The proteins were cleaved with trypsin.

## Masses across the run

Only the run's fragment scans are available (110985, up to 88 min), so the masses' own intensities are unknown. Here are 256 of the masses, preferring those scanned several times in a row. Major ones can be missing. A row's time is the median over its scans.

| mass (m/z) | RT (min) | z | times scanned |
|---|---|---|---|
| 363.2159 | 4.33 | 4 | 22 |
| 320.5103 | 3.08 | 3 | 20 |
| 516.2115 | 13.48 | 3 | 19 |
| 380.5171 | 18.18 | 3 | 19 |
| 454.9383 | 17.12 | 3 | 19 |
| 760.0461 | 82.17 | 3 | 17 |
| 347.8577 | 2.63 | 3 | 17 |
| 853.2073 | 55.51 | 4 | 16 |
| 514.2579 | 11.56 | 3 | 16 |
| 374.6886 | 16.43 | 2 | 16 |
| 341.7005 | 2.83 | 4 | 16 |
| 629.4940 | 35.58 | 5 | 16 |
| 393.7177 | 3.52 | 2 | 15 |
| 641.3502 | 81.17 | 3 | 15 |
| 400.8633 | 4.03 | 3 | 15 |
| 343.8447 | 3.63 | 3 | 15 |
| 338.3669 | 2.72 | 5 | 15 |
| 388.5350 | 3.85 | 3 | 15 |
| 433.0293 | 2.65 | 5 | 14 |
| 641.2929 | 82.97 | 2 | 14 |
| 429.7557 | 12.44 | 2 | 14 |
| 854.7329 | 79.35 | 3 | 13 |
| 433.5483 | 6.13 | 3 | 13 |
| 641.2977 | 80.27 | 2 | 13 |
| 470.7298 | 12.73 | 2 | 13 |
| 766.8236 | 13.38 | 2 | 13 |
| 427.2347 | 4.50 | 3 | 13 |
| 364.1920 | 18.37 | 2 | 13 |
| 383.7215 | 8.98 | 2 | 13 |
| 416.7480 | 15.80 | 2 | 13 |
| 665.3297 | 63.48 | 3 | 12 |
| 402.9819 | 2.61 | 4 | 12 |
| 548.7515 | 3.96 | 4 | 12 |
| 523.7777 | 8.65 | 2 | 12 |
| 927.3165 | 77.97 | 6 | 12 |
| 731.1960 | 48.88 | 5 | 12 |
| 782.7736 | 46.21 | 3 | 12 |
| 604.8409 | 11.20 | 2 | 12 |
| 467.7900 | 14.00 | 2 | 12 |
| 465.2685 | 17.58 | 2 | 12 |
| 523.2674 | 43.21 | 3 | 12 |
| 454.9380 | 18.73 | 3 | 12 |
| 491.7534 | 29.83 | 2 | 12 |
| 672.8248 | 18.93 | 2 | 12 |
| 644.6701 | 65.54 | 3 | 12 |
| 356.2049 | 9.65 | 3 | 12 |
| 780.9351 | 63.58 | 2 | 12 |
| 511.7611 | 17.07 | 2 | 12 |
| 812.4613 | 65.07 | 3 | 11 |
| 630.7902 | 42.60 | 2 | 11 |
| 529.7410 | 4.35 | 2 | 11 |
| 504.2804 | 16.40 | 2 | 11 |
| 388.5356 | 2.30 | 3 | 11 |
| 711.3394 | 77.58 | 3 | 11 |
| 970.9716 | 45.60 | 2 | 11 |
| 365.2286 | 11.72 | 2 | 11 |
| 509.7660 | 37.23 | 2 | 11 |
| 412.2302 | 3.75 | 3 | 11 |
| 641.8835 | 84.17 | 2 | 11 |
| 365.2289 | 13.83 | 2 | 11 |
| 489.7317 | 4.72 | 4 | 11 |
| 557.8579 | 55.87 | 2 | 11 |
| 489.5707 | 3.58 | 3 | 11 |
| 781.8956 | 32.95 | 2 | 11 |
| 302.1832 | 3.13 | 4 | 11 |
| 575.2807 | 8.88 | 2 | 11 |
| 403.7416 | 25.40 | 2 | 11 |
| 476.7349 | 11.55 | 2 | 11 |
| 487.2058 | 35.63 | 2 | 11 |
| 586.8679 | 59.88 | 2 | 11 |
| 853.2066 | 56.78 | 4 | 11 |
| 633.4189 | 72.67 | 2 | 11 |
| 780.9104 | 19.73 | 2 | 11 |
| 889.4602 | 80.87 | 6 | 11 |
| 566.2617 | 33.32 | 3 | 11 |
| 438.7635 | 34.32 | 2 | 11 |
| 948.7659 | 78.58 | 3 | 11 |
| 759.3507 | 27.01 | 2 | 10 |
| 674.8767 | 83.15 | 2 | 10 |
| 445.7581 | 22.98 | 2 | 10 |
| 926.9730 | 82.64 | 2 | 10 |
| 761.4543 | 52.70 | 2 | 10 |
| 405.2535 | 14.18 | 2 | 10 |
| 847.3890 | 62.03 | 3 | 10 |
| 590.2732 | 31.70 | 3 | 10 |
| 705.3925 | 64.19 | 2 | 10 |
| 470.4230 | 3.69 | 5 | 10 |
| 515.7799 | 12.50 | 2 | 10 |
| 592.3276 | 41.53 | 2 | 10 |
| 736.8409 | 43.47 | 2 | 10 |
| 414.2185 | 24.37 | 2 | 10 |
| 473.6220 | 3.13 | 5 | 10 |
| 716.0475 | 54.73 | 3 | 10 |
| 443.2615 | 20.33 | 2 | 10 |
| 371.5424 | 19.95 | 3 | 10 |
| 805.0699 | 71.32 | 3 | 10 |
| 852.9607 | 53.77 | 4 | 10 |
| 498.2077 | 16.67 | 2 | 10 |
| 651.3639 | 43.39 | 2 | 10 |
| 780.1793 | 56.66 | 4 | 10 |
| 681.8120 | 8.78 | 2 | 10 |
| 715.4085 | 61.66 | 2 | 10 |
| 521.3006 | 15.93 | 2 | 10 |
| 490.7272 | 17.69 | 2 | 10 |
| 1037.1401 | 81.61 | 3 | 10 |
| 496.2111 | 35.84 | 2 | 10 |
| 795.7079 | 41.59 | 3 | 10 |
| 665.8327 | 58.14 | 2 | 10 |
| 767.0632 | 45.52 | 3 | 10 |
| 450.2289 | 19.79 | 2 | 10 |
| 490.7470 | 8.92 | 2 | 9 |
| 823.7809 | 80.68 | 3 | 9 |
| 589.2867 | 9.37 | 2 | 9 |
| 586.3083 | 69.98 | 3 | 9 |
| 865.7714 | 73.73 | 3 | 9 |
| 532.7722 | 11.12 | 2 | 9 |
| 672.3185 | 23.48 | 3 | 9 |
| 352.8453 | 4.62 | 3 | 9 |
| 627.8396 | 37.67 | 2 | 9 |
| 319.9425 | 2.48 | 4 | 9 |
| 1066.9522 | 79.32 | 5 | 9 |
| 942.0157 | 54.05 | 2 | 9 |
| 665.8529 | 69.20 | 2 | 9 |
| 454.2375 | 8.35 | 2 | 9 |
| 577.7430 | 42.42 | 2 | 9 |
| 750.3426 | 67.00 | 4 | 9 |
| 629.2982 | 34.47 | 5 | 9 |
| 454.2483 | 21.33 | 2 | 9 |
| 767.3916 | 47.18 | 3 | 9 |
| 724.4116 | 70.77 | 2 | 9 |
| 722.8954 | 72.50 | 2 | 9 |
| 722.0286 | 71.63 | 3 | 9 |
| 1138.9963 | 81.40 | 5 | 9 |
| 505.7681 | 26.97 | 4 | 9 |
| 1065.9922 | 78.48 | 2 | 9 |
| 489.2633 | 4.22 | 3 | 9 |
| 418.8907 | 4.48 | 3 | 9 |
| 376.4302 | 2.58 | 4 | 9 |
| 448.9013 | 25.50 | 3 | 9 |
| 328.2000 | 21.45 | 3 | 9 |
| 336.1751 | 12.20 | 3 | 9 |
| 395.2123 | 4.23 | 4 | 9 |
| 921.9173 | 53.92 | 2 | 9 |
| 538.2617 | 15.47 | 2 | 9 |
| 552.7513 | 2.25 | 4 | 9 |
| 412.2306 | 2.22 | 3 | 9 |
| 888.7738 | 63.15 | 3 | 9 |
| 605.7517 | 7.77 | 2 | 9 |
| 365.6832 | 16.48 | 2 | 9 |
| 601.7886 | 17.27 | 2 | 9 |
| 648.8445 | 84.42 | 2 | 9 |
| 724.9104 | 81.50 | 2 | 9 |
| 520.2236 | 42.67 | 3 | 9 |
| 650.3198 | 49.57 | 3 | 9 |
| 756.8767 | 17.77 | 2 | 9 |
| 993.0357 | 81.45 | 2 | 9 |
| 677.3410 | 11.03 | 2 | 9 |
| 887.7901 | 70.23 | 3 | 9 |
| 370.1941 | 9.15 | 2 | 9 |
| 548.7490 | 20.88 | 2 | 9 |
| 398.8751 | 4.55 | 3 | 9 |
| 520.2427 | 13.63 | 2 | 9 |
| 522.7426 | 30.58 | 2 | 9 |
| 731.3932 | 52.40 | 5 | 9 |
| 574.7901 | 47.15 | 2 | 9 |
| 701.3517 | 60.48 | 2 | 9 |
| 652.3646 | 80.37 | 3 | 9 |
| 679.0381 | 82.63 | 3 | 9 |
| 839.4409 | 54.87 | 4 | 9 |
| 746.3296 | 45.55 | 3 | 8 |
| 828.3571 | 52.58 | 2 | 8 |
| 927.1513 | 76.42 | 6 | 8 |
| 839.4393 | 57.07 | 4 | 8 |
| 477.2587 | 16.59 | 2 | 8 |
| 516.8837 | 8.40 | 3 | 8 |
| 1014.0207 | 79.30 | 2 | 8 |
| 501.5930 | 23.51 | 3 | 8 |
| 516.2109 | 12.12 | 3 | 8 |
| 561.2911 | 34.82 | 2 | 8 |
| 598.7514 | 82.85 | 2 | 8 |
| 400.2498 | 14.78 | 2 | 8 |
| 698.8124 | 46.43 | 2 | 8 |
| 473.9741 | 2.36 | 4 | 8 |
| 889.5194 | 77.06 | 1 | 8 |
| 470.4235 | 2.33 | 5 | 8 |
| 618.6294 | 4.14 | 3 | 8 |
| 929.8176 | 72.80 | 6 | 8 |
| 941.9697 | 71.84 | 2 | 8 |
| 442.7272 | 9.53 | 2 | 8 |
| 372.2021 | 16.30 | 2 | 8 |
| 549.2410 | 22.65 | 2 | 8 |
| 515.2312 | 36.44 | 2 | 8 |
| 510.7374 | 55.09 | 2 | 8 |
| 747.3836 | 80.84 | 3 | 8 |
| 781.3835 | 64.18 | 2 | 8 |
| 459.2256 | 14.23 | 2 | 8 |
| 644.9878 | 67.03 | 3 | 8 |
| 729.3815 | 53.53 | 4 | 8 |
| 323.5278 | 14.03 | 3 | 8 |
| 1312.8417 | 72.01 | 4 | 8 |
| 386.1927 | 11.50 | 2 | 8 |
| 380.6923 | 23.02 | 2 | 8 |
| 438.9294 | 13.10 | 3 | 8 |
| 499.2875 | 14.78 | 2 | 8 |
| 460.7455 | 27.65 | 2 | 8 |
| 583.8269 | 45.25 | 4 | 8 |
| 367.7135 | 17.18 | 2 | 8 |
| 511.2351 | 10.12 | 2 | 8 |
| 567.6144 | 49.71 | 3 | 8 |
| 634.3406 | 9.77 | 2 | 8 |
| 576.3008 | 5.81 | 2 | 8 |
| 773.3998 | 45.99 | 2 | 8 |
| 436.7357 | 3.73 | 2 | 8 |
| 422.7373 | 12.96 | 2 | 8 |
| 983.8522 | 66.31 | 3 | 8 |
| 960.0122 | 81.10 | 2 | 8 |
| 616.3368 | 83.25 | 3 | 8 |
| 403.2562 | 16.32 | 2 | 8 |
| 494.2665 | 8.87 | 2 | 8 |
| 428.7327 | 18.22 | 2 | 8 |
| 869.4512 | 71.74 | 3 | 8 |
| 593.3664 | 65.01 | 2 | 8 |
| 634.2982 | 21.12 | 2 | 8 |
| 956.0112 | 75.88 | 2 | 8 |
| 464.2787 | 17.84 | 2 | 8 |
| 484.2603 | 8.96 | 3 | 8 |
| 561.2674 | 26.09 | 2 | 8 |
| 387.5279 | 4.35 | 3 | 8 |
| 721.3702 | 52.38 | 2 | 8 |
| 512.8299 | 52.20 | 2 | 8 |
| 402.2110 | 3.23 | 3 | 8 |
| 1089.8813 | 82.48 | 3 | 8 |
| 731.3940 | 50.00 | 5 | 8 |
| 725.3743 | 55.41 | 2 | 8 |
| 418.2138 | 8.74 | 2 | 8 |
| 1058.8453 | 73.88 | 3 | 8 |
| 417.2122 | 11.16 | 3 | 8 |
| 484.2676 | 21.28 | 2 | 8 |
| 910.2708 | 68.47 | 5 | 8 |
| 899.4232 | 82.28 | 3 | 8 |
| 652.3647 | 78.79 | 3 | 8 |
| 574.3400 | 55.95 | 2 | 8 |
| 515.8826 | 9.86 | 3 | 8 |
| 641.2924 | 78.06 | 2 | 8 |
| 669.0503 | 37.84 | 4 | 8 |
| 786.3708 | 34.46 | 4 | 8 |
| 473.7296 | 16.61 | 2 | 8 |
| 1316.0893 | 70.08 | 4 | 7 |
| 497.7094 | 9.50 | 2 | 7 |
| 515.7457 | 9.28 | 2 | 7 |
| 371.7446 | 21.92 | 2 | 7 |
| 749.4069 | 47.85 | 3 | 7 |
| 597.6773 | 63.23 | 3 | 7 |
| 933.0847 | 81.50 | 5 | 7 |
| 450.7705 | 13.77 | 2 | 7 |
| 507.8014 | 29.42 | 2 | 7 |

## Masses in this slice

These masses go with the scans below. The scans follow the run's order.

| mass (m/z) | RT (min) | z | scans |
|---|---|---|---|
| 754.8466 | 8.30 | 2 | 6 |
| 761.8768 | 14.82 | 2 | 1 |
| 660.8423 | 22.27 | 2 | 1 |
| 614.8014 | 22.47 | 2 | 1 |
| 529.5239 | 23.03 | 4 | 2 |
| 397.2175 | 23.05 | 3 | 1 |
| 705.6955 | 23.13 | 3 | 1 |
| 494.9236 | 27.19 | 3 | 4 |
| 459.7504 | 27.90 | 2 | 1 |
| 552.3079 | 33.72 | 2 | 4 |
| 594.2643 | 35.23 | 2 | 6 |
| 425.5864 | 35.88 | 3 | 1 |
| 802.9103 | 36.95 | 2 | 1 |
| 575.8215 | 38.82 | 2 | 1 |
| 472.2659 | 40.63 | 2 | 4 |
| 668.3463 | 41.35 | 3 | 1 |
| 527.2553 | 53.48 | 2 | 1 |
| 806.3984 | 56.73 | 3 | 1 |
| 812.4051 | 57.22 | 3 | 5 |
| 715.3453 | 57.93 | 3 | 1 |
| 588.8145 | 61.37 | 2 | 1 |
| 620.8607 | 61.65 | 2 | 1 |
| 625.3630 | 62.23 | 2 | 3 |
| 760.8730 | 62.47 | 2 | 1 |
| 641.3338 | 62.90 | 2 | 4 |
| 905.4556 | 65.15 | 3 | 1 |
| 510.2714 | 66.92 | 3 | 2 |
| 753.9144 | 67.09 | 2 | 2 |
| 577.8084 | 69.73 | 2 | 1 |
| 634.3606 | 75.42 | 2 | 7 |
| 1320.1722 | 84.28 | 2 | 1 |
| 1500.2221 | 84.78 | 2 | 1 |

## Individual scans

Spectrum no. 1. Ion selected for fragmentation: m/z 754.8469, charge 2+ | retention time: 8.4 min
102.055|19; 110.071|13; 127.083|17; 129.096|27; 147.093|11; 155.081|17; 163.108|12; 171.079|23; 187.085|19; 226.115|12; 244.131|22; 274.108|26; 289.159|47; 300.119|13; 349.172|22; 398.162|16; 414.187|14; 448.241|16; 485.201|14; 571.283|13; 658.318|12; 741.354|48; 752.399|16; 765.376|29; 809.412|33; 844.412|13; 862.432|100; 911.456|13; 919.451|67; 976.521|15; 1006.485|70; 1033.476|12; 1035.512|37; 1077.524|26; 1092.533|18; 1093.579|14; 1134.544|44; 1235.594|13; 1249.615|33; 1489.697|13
What each peak is: no assignments
Top candidate: unidentified

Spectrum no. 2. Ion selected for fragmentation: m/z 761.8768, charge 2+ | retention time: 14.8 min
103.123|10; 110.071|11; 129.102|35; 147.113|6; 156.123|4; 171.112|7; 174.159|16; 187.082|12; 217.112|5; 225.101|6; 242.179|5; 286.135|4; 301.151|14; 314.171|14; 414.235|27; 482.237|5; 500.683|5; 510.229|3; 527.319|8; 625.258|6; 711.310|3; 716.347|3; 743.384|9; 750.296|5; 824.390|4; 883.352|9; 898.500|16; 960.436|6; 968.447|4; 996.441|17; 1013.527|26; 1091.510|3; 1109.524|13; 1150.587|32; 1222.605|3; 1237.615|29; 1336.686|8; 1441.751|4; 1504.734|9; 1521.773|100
What each peak is: imm H (110.071), y1-H2O (129.102), y1 (147.113), y3 (301.151), y4 (414.235), a5 (482.237), b5 (510.229), y5 (527.319), b6 (625.258), b9 (883.352), y9 (898.500), a10 (968.447), b10 (996.441), y10 (1013.527), b11-H2O (1091.510), b11 (1109.524), y11 (1150.587), b12 (1222.605), y12 (1237.615), y13 (1336.686)
Top candidate: GEVSHDGSNLIIN(-17.03)GK
Estimated probability: 0.75

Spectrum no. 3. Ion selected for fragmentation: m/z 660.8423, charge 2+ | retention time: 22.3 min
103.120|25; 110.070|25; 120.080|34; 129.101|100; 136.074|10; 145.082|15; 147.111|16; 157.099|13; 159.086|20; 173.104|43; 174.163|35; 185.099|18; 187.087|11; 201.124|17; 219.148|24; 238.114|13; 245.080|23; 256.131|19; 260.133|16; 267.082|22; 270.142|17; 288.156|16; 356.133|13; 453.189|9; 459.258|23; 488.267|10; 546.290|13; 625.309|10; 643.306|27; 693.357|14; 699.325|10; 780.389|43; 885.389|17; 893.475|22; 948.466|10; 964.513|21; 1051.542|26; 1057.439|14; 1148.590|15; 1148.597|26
What each peak is: imm F (120.080), y1-H2O (129.101), y1 (147.111), int. PSA (256.131), b3 (270.142), y4 (459.258), y5 (546.290), y6 (693.357), y7 (780.389), y8 (893.475), y9 (964.513), y10 (1051.542), y11 (1148.597)
Top candidate: ATPSALSFSPSQK
Estimated probability: 0.99

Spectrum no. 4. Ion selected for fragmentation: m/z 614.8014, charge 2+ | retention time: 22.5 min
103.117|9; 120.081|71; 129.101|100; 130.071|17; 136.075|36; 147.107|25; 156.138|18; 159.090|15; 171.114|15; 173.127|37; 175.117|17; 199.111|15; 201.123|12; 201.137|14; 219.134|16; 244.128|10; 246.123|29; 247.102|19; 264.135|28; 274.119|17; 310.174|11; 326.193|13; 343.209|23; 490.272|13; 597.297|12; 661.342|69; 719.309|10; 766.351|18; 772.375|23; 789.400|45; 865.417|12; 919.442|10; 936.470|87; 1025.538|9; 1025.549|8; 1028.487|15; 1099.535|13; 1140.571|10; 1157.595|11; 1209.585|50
What each peak is: imm F (120.081), imm Y (136.075), y1 (175.117), a2 (264.135), b2-H2O (274.119), y3 (343.209), y4 (490.272), y6 (661.342), y7-NH3 (772.375), y7 (789.400), y8-NH3 (919.442), y8 (936.470), y9 (1099.535)
Top candidate: QYFQGNFPAR selected as M+1
Estimated probability: 0.90

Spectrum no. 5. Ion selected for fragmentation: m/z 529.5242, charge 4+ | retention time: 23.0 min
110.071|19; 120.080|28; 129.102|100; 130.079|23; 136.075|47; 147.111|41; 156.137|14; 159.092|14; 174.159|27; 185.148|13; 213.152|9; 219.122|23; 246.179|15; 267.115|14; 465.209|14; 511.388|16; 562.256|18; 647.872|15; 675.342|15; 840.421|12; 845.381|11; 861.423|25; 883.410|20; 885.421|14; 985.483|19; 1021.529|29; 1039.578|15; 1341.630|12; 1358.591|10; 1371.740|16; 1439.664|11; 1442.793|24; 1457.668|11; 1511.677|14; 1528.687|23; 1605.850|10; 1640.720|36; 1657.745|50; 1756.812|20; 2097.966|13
What each peak is: imm H (110.071), y1-H2O (129.102), imm Y (136.075), y1 (147.111), y2 (246.179), y17-NH3²⁺ (985.483), b11 (1358.591), y12 (1371.740), b12-H2O (1439.664), y13 (1442.793), b12 (1457.668), b13-NH3 (1511.677), b13 (1528.687), y14 (1605.850), b14-NH3 (1640.720), b14 (1657.745), b15 (1756.812)
Top candidate: KDEHYAIDRDDVAEVIVK
Estimated probability: 0.99

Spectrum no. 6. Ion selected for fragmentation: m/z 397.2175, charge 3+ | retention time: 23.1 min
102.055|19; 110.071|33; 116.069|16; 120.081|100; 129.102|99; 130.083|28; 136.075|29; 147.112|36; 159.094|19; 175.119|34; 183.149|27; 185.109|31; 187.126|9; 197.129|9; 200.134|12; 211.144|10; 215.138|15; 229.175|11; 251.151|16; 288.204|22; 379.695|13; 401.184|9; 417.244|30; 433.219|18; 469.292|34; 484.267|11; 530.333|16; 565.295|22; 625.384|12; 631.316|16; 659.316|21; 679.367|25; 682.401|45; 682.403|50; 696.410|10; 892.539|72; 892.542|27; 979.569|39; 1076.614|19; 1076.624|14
What each peak is: imm E (102.055), imm F (120.081), y1 (175.119), y2 (288.204), y3 (417.244), b3 (433.219), y4 (530.333), a5 (631.316), b5 (659.316)
Top candidate: FREPEIELR selected as M+1
Estimated probability: 0.99

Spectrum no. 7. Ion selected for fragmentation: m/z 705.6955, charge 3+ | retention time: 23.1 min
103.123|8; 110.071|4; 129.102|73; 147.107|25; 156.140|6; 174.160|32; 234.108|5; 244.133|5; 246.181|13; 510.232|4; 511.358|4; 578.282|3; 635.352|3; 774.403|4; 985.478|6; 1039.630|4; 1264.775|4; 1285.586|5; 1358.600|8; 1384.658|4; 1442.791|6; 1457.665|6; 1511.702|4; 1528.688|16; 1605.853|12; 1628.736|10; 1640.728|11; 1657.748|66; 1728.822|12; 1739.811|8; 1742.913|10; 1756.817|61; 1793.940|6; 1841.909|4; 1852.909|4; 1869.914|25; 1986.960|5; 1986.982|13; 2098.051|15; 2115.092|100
Same neutral mass as scan 5, at another charge and at about the same time. Shared peaks include that scan's b11, b12, b14, b15, y2, y13 and y14.
What each peak is: imm H (110.071), y1-H2O (129.102), b2 (244.133), y2 (246.181), b4 (510.232), y17-NH3²⁺ (985.478), b11 (1358.600), y13 (1442.791), b12 (1457.665), y14 (1605.853), b14-NH3 (1640.728), b14 (1657.748), a15 (1728.822), y15 (1742.913), b15 (1756.817), a16 (1841.909), b16 (1869.914), y17 (1986.982)
Top candidate: KDEHYAIDRDDVAEVIVK
Estimated probability: 0.99

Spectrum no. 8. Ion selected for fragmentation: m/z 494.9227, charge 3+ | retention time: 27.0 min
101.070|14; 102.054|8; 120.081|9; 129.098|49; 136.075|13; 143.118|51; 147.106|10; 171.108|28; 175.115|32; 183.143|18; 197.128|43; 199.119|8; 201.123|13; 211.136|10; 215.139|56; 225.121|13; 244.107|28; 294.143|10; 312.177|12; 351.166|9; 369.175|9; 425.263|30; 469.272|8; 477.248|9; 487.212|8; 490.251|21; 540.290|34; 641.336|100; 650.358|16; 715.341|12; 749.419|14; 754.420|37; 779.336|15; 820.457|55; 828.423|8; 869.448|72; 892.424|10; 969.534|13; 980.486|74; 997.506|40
What each peak is: imm Q (101.070), a1 (102.054), int. LS (201.123), a2 (215.139), b2-H2O (225.121), y2 (312.177), b4-H2O (369.175), y3 (425.263), y8-H2O²⁺ (490.251), y4 (540.290), y5 (641.336), y6 (754.420), y7 (869.448), y8-NH3 (980.486), y8 (997.506)
Top candidate: ELSGVQDITDLHR
Estimated probability: 0.99

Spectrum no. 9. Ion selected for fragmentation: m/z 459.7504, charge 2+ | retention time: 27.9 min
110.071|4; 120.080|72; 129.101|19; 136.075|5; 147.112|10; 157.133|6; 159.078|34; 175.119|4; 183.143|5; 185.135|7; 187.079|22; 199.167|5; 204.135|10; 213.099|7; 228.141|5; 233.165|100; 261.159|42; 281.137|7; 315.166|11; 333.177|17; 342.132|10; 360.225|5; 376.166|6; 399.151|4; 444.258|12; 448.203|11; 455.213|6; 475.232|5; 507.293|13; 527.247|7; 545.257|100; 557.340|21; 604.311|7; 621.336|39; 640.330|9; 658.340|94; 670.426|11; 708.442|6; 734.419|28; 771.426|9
What each peak is: imm F (120.080), y1-H2O (129.101), y1 (147.112), y2 (204.135), a2 (233.165), b2 (261.159), y3-H2O (315.166), y3 (333.177), int. PDE (342.132), int. PDEG (399.151), y4 (448.203), int. LPDE (455.213), y5-H2O (527.247), y5 (545.257), y6-H2O (640.330), y6 (658.340), y7 (771.426)
Top candidate: FILPDEGK
Estimated probability: 0.99

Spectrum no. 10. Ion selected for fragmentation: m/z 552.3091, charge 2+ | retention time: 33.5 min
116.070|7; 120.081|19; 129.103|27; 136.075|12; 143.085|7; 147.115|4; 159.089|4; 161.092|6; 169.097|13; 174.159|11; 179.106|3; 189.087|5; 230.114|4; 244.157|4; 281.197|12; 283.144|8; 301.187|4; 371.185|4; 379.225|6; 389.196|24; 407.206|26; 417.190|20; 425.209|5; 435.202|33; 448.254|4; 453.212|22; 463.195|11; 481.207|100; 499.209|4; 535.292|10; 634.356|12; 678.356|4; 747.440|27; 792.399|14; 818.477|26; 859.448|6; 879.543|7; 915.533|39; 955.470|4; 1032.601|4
What each peak is: imm F (120.081), y1-H2O (129.103), y1 (147.115), a2 (161.092), b2 (189.087), y3 (301.187), y4 (448.254), y5 (535.292), y6 (634.356), y7 (747.440), y8 (818.477), y9 (915.533)
Top candidate: STPALVSFGPK
Estimated probability: 0.99

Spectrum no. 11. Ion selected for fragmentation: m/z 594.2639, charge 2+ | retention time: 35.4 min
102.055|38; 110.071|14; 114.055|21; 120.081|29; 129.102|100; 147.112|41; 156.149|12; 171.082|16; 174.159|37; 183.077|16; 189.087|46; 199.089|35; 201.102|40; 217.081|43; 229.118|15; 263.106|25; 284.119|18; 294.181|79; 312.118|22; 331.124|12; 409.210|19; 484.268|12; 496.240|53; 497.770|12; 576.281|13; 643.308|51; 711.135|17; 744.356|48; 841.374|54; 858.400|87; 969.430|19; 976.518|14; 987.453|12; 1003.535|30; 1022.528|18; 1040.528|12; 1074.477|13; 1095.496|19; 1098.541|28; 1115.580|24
What each peak is: imm E (102.055), b1 (114.055), imm F (120.081), y1-H2O (129.102), y1 (147.112), b2-H2O (183.077), int. SE-CO (189.087), int. SE (217.081), y2 (294.181), b3-H2O (312.118), int. SEN (331.124), y3 (409.210), y4 (496.240), y5 (643.308), y6 (744.356), y7-NH3 (841.374), y7 (858.400), y8-H2O (969.430), y9 (1074.477)
Top candidate: (+42.01)-ASENTFSDFK
Estimated probability: 0.99

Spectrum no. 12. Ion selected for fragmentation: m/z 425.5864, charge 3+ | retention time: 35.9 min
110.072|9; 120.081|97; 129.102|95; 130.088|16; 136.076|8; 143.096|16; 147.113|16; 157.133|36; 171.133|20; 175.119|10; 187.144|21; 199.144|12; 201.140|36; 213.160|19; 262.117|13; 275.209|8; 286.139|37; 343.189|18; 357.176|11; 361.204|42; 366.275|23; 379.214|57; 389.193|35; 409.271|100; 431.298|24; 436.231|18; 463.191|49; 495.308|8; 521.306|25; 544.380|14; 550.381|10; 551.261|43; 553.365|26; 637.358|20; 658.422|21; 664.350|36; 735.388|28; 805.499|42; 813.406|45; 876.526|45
What each peak is: imm F (120.081), y1-H2O (129.102), y1-NH3 (130.088), y1 (147.113), y2 (275.209), b3 (286.139), int. GDLA (357.176), y4 (431.298), y9²⁺ (495.308), y5 (544.380), y6 (658.422), y7 (805.499), y8 (876.526)
Top candidate: IGDLAFNLGVKK
Estimated probability: 0.99

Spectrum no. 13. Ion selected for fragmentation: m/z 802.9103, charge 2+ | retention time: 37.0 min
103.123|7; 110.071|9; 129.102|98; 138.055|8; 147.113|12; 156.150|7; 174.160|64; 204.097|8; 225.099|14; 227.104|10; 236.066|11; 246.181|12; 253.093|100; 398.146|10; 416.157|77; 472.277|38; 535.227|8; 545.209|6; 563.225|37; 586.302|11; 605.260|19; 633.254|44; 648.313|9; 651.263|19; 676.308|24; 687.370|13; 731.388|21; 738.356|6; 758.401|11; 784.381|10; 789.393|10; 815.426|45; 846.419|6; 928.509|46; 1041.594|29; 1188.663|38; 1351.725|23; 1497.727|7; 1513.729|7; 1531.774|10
What each peak is: imm H (110.071), y1-H2O (129.102), y1 (147.113), a2 (225.099), int. PE (227.104), y2 (246.181), b2 (253.093), b3-H2O (398.146), b3 (416.157), y4 (472.277), a4 (535.227), b4-H2O (545.209), b4 (563.225), a5 (648.313), b5 (676.308), y6 (687.370), y7 (758.401), b6 (789.393), y8 (815.426), b7 (846.419), y9 (928.509), y10 (1041.594), y11 (1188.663), y12 (1351.725)
Top candidate: DHYFILGATNPEVK selected as M+1
Estimated probability: 0.99

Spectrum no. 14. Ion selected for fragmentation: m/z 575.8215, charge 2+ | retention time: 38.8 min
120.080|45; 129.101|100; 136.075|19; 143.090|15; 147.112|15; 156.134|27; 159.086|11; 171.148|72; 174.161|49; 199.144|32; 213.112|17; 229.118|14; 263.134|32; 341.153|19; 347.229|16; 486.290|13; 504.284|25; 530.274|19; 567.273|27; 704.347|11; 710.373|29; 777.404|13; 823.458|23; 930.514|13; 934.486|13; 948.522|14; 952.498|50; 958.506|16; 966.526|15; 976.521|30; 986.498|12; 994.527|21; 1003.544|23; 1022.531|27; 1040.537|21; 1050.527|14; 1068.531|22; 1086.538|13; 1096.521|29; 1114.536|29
What each peak is: imm F (120.080), y1-H2O (129.101), y1 (147.112), a2 (171.148), b2 (199.144), y3 (347.229), y6 (710.373), y7 (823.458), y8-H2O (934.486), y8 (952.498)
Top candidate: VVEIFDTVTK
Estimated probability: 0.99

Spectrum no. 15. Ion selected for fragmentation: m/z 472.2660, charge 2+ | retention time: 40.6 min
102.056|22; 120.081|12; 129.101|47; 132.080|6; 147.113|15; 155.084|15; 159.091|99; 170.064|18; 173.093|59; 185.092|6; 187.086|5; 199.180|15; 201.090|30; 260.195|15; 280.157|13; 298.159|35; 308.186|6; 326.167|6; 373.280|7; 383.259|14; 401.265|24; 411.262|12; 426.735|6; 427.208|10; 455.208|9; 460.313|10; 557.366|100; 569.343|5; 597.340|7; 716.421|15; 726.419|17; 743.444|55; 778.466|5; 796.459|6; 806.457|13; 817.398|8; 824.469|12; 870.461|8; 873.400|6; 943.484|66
What each peak is: imm E (102.056), y1-H2O (129.101), y1 (147.113), imm W (159.091), a2 (173.093), int. PS (185.092), y2 (260.195), y3 (373.280), int. PSLI (411.262), y4 (460.313), y5 (557.366), y6-NH3 (726.419), y6 (743.444)
Top candidate: AEWPSLIK
Estimated probability: 0.99

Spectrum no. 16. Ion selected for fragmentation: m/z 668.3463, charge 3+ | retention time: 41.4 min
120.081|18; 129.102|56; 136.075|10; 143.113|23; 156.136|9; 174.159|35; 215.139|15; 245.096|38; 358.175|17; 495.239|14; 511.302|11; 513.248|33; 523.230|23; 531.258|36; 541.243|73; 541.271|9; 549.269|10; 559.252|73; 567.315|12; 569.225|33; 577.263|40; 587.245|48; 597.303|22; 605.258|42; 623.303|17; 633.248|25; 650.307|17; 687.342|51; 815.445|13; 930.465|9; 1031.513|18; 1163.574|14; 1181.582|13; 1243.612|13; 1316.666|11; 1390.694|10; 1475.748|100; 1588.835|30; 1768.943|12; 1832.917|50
What each peak is: imm F (120.081), y6 (687.342), y7 (815.445), y8 (930.465), y9 (1031.513), y13 (1475.748), y14 (1588.835), y16 (1832.917)
Top candidate: GLPM(+15.99)IPTFVTDKPTGQER
Estimated probability: 0.90

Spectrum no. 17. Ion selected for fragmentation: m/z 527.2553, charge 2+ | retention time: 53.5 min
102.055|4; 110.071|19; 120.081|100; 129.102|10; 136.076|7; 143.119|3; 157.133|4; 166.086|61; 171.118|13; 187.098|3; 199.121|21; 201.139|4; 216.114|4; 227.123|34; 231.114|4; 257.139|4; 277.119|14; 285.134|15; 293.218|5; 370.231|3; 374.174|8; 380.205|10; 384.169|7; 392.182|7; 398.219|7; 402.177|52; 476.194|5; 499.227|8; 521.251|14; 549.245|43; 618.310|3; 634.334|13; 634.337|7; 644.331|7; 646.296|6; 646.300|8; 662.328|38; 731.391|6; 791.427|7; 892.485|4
What each peak is: imm E (102.055), imm H (110.071), imm F (120.081), imm Y (136.076), y1 (166.086), int. HF-CO (257.139), y2-H2O (277.119), int. HF (285.134), y3-H2O (374.174), b3-H2O (384.169), y3 (392.182), int. HFL (398.219), b3 (402.177), a4 (521.251), b4 (549.245), a5 (634.334), b5 (662.328)
Top candidate: TYHFLPEF
Estimated probability: 0.95

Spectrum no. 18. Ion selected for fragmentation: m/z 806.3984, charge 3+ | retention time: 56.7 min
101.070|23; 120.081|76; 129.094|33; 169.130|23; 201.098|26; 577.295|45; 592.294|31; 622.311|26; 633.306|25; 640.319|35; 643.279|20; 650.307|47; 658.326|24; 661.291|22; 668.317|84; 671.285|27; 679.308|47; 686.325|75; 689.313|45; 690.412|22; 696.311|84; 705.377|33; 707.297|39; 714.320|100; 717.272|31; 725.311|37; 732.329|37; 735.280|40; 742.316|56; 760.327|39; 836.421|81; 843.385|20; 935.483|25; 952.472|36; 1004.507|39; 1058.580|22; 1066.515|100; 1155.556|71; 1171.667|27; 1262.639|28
What each peak is: imm Q (101.070), imm F (120.081), y5 (577.295), b6 (633.306), y15²⁺ (836.421), y8 (952.472), y9 (1066.515), b11 (1155.556), y11 (1262.639)
Top candidate: FAD(-18.01)GFLIHSGQPVNDFIETATR
Estimated probability: 0.30

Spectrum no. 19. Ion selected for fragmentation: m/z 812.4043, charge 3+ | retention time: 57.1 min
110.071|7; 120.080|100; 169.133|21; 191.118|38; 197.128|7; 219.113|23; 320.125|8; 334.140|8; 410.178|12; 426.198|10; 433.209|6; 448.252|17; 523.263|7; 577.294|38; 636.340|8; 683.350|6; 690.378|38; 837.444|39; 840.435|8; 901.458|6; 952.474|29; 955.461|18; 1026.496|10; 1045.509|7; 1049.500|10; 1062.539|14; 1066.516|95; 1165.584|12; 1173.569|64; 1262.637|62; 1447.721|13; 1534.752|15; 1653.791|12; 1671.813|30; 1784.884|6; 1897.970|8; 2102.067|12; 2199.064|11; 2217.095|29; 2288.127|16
What each peak is: imm H (110.071), imm F (120.080), int. PV-CO (169.133), a2 (191.118), int. PV (197.128), b2 (219.113), int. DGF (320.125), b3 (334.140), int. HSGQ (410.178), int. PVND (426.198), int. DGFL (433.209), y4 (448.252), b10²⁺ (523.263), y5 (577.294), y6 (690.378), y7 (837.444), b8 (901.458), y8 (952.474), b10 (1045.509), y9-NH3 (1049.500), y9 (1066.516), y10 (1165.584), b11 (1173.569), y11 (1262.637), y13 (1447.721), y14 (1534.752), y15-H2O (1653.791), y15 (1671.813), y16 (1784.884), y17 (1897.970), y19 (2102.067), y20-H2O (2199.064), y20 (2217.095), y21 (2288.127)
Top candidate: FADGFLIHSGQPVNDFIETATR
Estimated probability: 0.99

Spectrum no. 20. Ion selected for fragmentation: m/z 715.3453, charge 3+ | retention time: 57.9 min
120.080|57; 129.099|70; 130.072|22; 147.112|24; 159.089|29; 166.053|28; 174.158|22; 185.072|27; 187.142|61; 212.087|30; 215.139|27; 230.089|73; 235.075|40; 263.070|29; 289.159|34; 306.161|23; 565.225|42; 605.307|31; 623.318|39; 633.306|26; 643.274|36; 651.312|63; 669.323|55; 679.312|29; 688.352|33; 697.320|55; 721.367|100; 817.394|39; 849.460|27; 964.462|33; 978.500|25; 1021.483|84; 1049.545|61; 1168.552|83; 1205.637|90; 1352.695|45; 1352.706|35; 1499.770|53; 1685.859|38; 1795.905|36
What each peak is: imm F (120.080), y1 (147.112), imm W (159.089), y14³⁺ (605.307), y5 (721.367), y6 (849.460), y7 (978.500), y8 (1049.545), y10 (1205.637), y11 (1352.695), y12 (1499.770), y13 (1685.859), y14-H2O (1795.905)
Top candidate: DNTQWFFGVAEKPWYQK
Estimated probability: 0.99

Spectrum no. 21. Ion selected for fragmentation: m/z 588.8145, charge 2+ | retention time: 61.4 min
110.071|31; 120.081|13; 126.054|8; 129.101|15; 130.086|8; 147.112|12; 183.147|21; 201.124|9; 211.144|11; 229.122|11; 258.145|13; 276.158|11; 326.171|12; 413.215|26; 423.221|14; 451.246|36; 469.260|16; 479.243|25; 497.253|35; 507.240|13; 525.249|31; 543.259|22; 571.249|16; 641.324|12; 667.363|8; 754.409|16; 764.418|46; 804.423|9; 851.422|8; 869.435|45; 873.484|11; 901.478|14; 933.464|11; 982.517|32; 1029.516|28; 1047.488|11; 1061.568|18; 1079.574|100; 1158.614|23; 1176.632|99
What each peak is: imm H (110.071), y1-H2O (129.101), y1-NH3 (130.086), y1 (147.112), int. PL-CO (183.147), int. PL (211.144), y2-H2O (258.145), y2 (276.158), int. PLD (326.171), y3 (413.215), b4 (423.221), b8²⁺ (451.246), y5 (641.324), int. PLDILD (667.363), y6 (754.409), b7 (764.418), y7-H2O (851.422), y7 (869.435), a8 (873.484), b8 (901.478), y8 (982.517), y9-H2O (1061.568), y9 (1079.574), parent (1176.632)
Top candidate: PPLDILDHEK
Estimated probability: 0.99

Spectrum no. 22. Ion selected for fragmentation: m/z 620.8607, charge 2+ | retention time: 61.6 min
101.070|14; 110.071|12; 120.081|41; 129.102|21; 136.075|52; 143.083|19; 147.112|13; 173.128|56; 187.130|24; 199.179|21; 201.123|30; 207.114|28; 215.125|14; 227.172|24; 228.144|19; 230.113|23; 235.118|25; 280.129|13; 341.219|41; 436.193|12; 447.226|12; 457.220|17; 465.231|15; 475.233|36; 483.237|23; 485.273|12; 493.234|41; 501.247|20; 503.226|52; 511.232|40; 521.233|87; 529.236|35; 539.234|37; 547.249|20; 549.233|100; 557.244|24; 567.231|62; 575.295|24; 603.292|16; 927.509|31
What each peak is: y1-H2O (129.102), y1 (147.112), a2 (173.128), b2 (201.123), y3 (341.219), y5 (485.273), y9 (927.509)
Top candidate: SIITDLLGSPPK
Estimated probability: 0.70

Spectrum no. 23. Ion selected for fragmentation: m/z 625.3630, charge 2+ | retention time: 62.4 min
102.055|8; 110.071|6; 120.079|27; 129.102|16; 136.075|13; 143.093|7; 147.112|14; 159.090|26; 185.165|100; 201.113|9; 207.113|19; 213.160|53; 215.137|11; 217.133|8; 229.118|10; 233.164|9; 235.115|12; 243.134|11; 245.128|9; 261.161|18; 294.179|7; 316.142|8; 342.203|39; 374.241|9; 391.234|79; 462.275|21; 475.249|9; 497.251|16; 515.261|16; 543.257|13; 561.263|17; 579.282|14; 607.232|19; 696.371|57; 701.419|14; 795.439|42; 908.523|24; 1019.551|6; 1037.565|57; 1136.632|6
What each peak is: imm E (102.055), imm F (120.079), y1-H2O (129.102), y1 (147.112), a2 (185.165), b2 (213.160), int. EL-CO (215.137), int. PF-CO (217.133), int. VE (229.118), int. EL (243.134), int. PF (245.128), y2 (294.179), b3 (342.203), y3 (391.234), y4 (462.275), y6 (696.371), y7 (795.439), y8 (908.523), y9-H2O (1019.551), y9 (1037.565), y10 (1136.632)
Top candidate: LVELVSFAPFK
Estimated probability: 0.99

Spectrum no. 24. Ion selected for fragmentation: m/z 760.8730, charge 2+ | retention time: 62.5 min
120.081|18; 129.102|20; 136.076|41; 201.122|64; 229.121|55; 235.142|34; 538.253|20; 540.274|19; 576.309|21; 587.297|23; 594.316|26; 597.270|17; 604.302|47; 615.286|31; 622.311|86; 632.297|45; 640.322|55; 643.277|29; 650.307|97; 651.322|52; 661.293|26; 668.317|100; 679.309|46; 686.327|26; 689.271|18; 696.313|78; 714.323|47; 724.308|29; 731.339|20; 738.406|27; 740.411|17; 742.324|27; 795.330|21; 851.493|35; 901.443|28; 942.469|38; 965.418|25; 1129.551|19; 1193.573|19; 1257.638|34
What each peak is: y1-H2O (129.102), a2 (201.122), b2 (229.121), y10²⁺ (597.270), y6-CH4SO (731.339), y6 (795.330), y8-CH4SO (901.443), y10-CH4SO (1129.551), y10 (1193.573)
Top candidate: DLVDLGIWDEAM(+15.99)K
Estimated probability: 0.90

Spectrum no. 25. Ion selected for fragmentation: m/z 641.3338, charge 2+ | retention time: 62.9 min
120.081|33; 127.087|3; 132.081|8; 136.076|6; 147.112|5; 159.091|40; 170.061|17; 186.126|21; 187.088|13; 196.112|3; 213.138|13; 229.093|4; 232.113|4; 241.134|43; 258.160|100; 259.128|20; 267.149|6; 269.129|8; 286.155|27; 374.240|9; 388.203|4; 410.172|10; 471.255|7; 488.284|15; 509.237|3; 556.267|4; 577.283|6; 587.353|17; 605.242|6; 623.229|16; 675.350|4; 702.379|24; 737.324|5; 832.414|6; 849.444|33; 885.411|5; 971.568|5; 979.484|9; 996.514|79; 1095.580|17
What each peak is: imm F (120.081), y1 (147.112), imm W (159.091), int. NN (229.093), a2 (258.160), b2 (286.155), y3 (374.240), int. FFD (410.172), y4-NH3 (471.255), y4 (488.284), int. VFFD (509.237), y5 (587.353), y6 (702.379), y7-NH3 (832.414), y7 (849.444), y8-NH3 (979.484), y8 (996.514), y9 (1095.580)
Top candidate: WVFFDVNNLK
Estimated probability: 0.99

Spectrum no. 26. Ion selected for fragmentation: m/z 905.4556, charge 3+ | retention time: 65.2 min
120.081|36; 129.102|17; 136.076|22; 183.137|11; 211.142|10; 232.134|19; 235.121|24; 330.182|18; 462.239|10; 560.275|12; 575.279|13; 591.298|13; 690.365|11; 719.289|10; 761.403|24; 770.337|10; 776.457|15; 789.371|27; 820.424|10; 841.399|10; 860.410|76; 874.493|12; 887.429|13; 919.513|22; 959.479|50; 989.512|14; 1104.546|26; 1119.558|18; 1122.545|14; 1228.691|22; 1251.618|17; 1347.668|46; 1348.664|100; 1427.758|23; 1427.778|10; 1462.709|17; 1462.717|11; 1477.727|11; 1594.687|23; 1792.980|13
What each peak is: imm F (120.081), imm Y (136.076), int. PTVFD (560.275), y5 (575.279), y7 (789.371), b7 (820.424), y15-NH3²⁺ (841.399), y8 (860.410), b8 (919.513), y9 (959.479), y10-H2O (1104.546), y10 (1122.545)
Top candidate: GKFPQVYVPTVFDNYVADVEVDGR
Estimated probability: 0.90

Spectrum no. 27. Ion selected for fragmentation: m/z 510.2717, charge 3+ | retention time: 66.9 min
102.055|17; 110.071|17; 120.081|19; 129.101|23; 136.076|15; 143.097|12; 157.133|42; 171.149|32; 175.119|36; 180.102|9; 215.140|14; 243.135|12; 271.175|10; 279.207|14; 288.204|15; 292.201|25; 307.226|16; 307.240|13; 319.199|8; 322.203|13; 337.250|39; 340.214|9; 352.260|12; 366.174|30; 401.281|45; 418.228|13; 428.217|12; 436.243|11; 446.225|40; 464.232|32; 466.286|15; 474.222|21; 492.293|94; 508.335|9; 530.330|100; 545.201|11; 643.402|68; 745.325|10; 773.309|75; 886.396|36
What each peak is: imm E (102.055), imm H (110.071), imm Y (136.076), y1 (175.119), int. EL-CO (215.140), int. EL (243.135), y2-NH3 (271.175), y2 (288.204), b3 (366.174), y3 (401.281), y4 (530.330), int. HYDE (545.201), y5 (643.402), b6 (773.309), b7 (886.396)
Top candidate: DIHYDELLELIR
Estimated probability: 0.99

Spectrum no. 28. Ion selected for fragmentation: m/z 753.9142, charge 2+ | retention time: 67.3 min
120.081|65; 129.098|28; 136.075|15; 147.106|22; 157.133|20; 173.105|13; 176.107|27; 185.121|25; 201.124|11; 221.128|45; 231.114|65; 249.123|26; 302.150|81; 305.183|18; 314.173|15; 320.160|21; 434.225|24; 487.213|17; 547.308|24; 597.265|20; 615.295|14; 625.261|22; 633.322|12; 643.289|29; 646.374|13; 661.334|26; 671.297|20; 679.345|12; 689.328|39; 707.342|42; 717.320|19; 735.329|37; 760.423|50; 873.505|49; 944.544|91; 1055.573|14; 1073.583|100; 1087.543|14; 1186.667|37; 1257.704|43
What each peak is: imm F (120.081), y2-NH3 (201.124), a2 (221.128), b2-H2O (231.114), b2 (249.123), b3-H2O (302.150), y3 (305.183), int. ALE (314.173), b3 (320.160), y4 (434.225), y5 (547.308), b6 (633.322), y6 (646.374), y7 (760.423), y8 (873.505), y9 (944.544), b10-NH3 (1055.573), y10 (1073.583), y11 (1186.667), y12 (1257.704)
Top candidate: FTALEALNVIESAK selected as M+1
Estimated probability: 0.80
Also possible: FTAIEALNVIESAK selected as M+1 (prob. 0.20)

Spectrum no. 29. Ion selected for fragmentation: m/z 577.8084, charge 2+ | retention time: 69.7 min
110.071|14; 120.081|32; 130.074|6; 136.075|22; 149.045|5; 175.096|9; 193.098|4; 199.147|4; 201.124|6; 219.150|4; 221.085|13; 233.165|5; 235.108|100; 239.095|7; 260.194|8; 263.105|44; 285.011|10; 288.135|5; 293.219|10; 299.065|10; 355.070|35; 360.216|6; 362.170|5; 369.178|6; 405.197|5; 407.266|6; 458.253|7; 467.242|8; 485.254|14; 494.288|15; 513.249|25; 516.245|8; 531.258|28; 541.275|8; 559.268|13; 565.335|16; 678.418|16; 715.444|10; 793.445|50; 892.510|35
What each peak is: imm F (120.081), a2 (235.108), y2 (260.194), b2 (263.105), b3 (362.170), y3 (407.266), y4 (494.288), y5 (565.335), y6 (678.418), y7 (793.445), y8 (892.510)
Top candidate: DFVDIASFIK
Estimated probability: 0.99

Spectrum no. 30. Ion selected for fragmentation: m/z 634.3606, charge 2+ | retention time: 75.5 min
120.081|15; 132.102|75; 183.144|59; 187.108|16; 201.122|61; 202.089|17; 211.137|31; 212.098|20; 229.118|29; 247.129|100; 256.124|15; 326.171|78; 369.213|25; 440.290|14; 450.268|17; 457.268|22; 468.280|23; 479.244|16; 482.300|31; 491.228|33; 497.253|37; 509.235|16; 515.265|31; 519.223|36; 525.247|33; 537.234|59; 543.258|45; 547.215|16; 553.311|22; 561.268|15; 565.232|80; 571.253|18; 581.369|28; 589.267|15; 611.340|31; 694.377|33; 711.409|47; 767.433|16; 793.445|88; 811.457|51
What each peak is: y1 (132.102), y2-H2O (229.118), y2 (247.129), int. PID (326.171), int. PASL (369.213), a5 (440.290), b5-H2O (450.268), y4 (457.268), b5 (468.280), int. PASLL (482.300), b6 (581.369), int. PASLLE (611.340), b8-H2O (793.445), b8 (811.457)
Top candidate: VPASLLETPIDL
Estimated probability: 0.90

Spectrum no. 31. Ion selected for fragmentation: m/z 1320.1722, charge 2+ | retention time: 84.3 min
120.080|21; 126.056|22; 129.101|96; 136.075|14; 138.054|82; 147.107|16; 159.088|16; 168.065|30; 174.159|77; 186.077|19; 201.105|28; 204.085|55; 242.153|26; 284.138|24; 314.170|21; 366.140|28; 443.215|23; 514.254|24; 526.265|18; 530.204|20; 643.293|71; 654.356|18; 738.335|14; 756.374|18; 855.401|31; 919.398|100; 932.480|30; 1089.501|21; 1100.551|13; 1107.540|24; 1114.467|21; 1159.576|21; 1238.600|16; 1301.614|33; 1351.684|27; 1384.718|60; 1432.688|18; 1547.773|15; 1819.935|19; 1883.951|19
What each peak is: imm Y (136.075), b3 (314.170), b4 (443.215), b5 (514.254), b6 (643.293), b7 (756.374), y7-CH4SO (855.401), y7 (919.398), y9 (1089.501), y12 (1432.688), y17 (1883.951)
Top candidate: EAIEAEIPLAVAITEGIPQHDM(+15.99)LY
Estimated probability: 0.80
Also possible: EAIEAEIPLAVAITEGIP(+15.99)QHDMLY (prob. 0.10)

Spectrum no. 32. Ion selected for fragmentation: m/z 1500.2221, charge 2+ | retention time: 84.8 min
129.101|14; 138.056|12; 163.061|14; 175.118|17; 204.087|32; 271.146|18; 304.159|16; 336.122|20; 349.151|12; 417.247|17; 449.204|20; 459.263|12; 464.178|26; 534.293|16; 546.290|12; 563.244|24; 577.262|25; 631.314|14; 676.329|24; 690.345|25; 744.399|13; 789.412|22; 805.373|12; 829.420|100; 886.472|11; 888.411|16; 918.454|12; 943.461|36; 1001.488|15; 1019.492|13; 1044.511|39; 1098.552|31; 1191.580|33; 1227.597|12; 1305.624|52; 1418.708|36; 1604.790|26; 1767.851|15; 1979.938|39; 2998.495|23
What each peak is: y1 (175.118), y2 (304.159), int. GYQ (349.151), y3 (417.247), int. IDGY (449.204), int. DGYQ (464.178), y4 (546.290), b6 (690.345), b7 (789.412), y6 (829.420), b8 (918.454), y7 (943.461), b9-H2O (1001.488), b9 (1019.492), y8 (1044.511), b10-H2O (1098.552), y9 (1191.580), y10 (1305.624), y11 (1418.708), y12 (1604.790), y13 (1767.851), y15 (1979.938)
Top candidate: IIDGYQVETPDYWLNFTNPWEIER selected as M+1
Estimated probability: 0.99

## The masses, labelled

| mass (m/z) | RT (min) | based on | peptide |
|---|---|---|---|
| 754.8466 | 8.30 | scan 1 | no label |
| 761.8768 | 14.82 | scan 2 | GEVSHDGSNLIIN(-17.03)GK (uncertain) |
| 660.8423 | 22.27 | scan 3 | ATPSALSFSPSQK |
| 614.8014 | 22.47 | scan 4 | QYFQGNFPAR selected as M+1 |
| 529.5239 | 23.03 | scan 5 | KDEHYAIDRDDVAEVIVK |
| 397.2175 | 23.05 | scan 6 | FREPEIELR selected as M+1 |
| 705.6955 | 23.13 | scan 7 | KDEHYAIDRDDVAEVIVK |
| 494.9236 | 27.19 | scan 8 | ELSGVQDITDLHR |
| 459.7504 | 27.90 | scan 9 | FILPDEGK |
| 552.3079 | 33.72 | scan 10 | STPALVSFGPK |
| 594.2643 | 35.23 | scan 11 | (+42.01)-ASENTFSDFK |
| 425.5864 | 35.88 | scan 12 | IGDLAFNLGVKK |
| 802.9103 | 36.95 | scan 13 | DHYFILGATNPEVK selected as M+1 |
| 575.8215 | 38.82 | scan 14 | VVEIFDTVTK |
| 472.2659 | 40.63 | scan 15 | AEWPSLIK |
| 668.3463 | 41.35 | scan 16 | GLPM(+15.99)IPTFVTDKPTGQER |
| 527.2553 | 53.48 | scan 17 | TYHFLPEF |
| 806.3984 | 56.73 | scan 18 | FAD(-18.01)GFLIHSGQPVNDFIETATR (only a guess) |
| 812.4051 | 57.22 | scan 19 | FADGFLIHSGQPVNDFIETATR |
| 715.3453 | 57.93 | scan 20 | DNTQWFFGVAEKPWYQK |
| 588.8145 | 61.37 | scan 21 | PPLDILDHEK |
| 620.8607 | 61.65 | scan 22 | SIITDLLGSPPK (uncertain) |
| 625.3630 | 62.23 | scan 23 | LVELVSFAPFK |
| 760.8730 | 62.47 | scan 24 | DLVDLGIWDEAM(+15.99)K |
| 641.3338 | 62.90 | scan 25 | WVFFDVNNLK |
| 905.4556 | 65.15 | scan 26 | GKFPQVYVPTVFDNYVADVEVDGR |
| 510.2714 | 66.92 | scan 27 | DIHYDELLELIR |
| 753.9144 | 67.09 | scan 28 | FTALEALNVIESAK selected as M+1 (I or L uncertain) |
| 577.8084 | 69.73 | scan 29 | DFVDIASFIK |
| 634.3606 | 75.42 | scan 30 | VPASLLETPIDL |
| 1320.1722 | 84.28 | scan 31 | EAIEAEIPLAVAITEGIPQHDM(+15.99)LY (site uncertain) |
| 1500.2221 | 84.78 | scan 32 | IIDGYQVETPDYWLNFTNPWEIER selected as M+1 |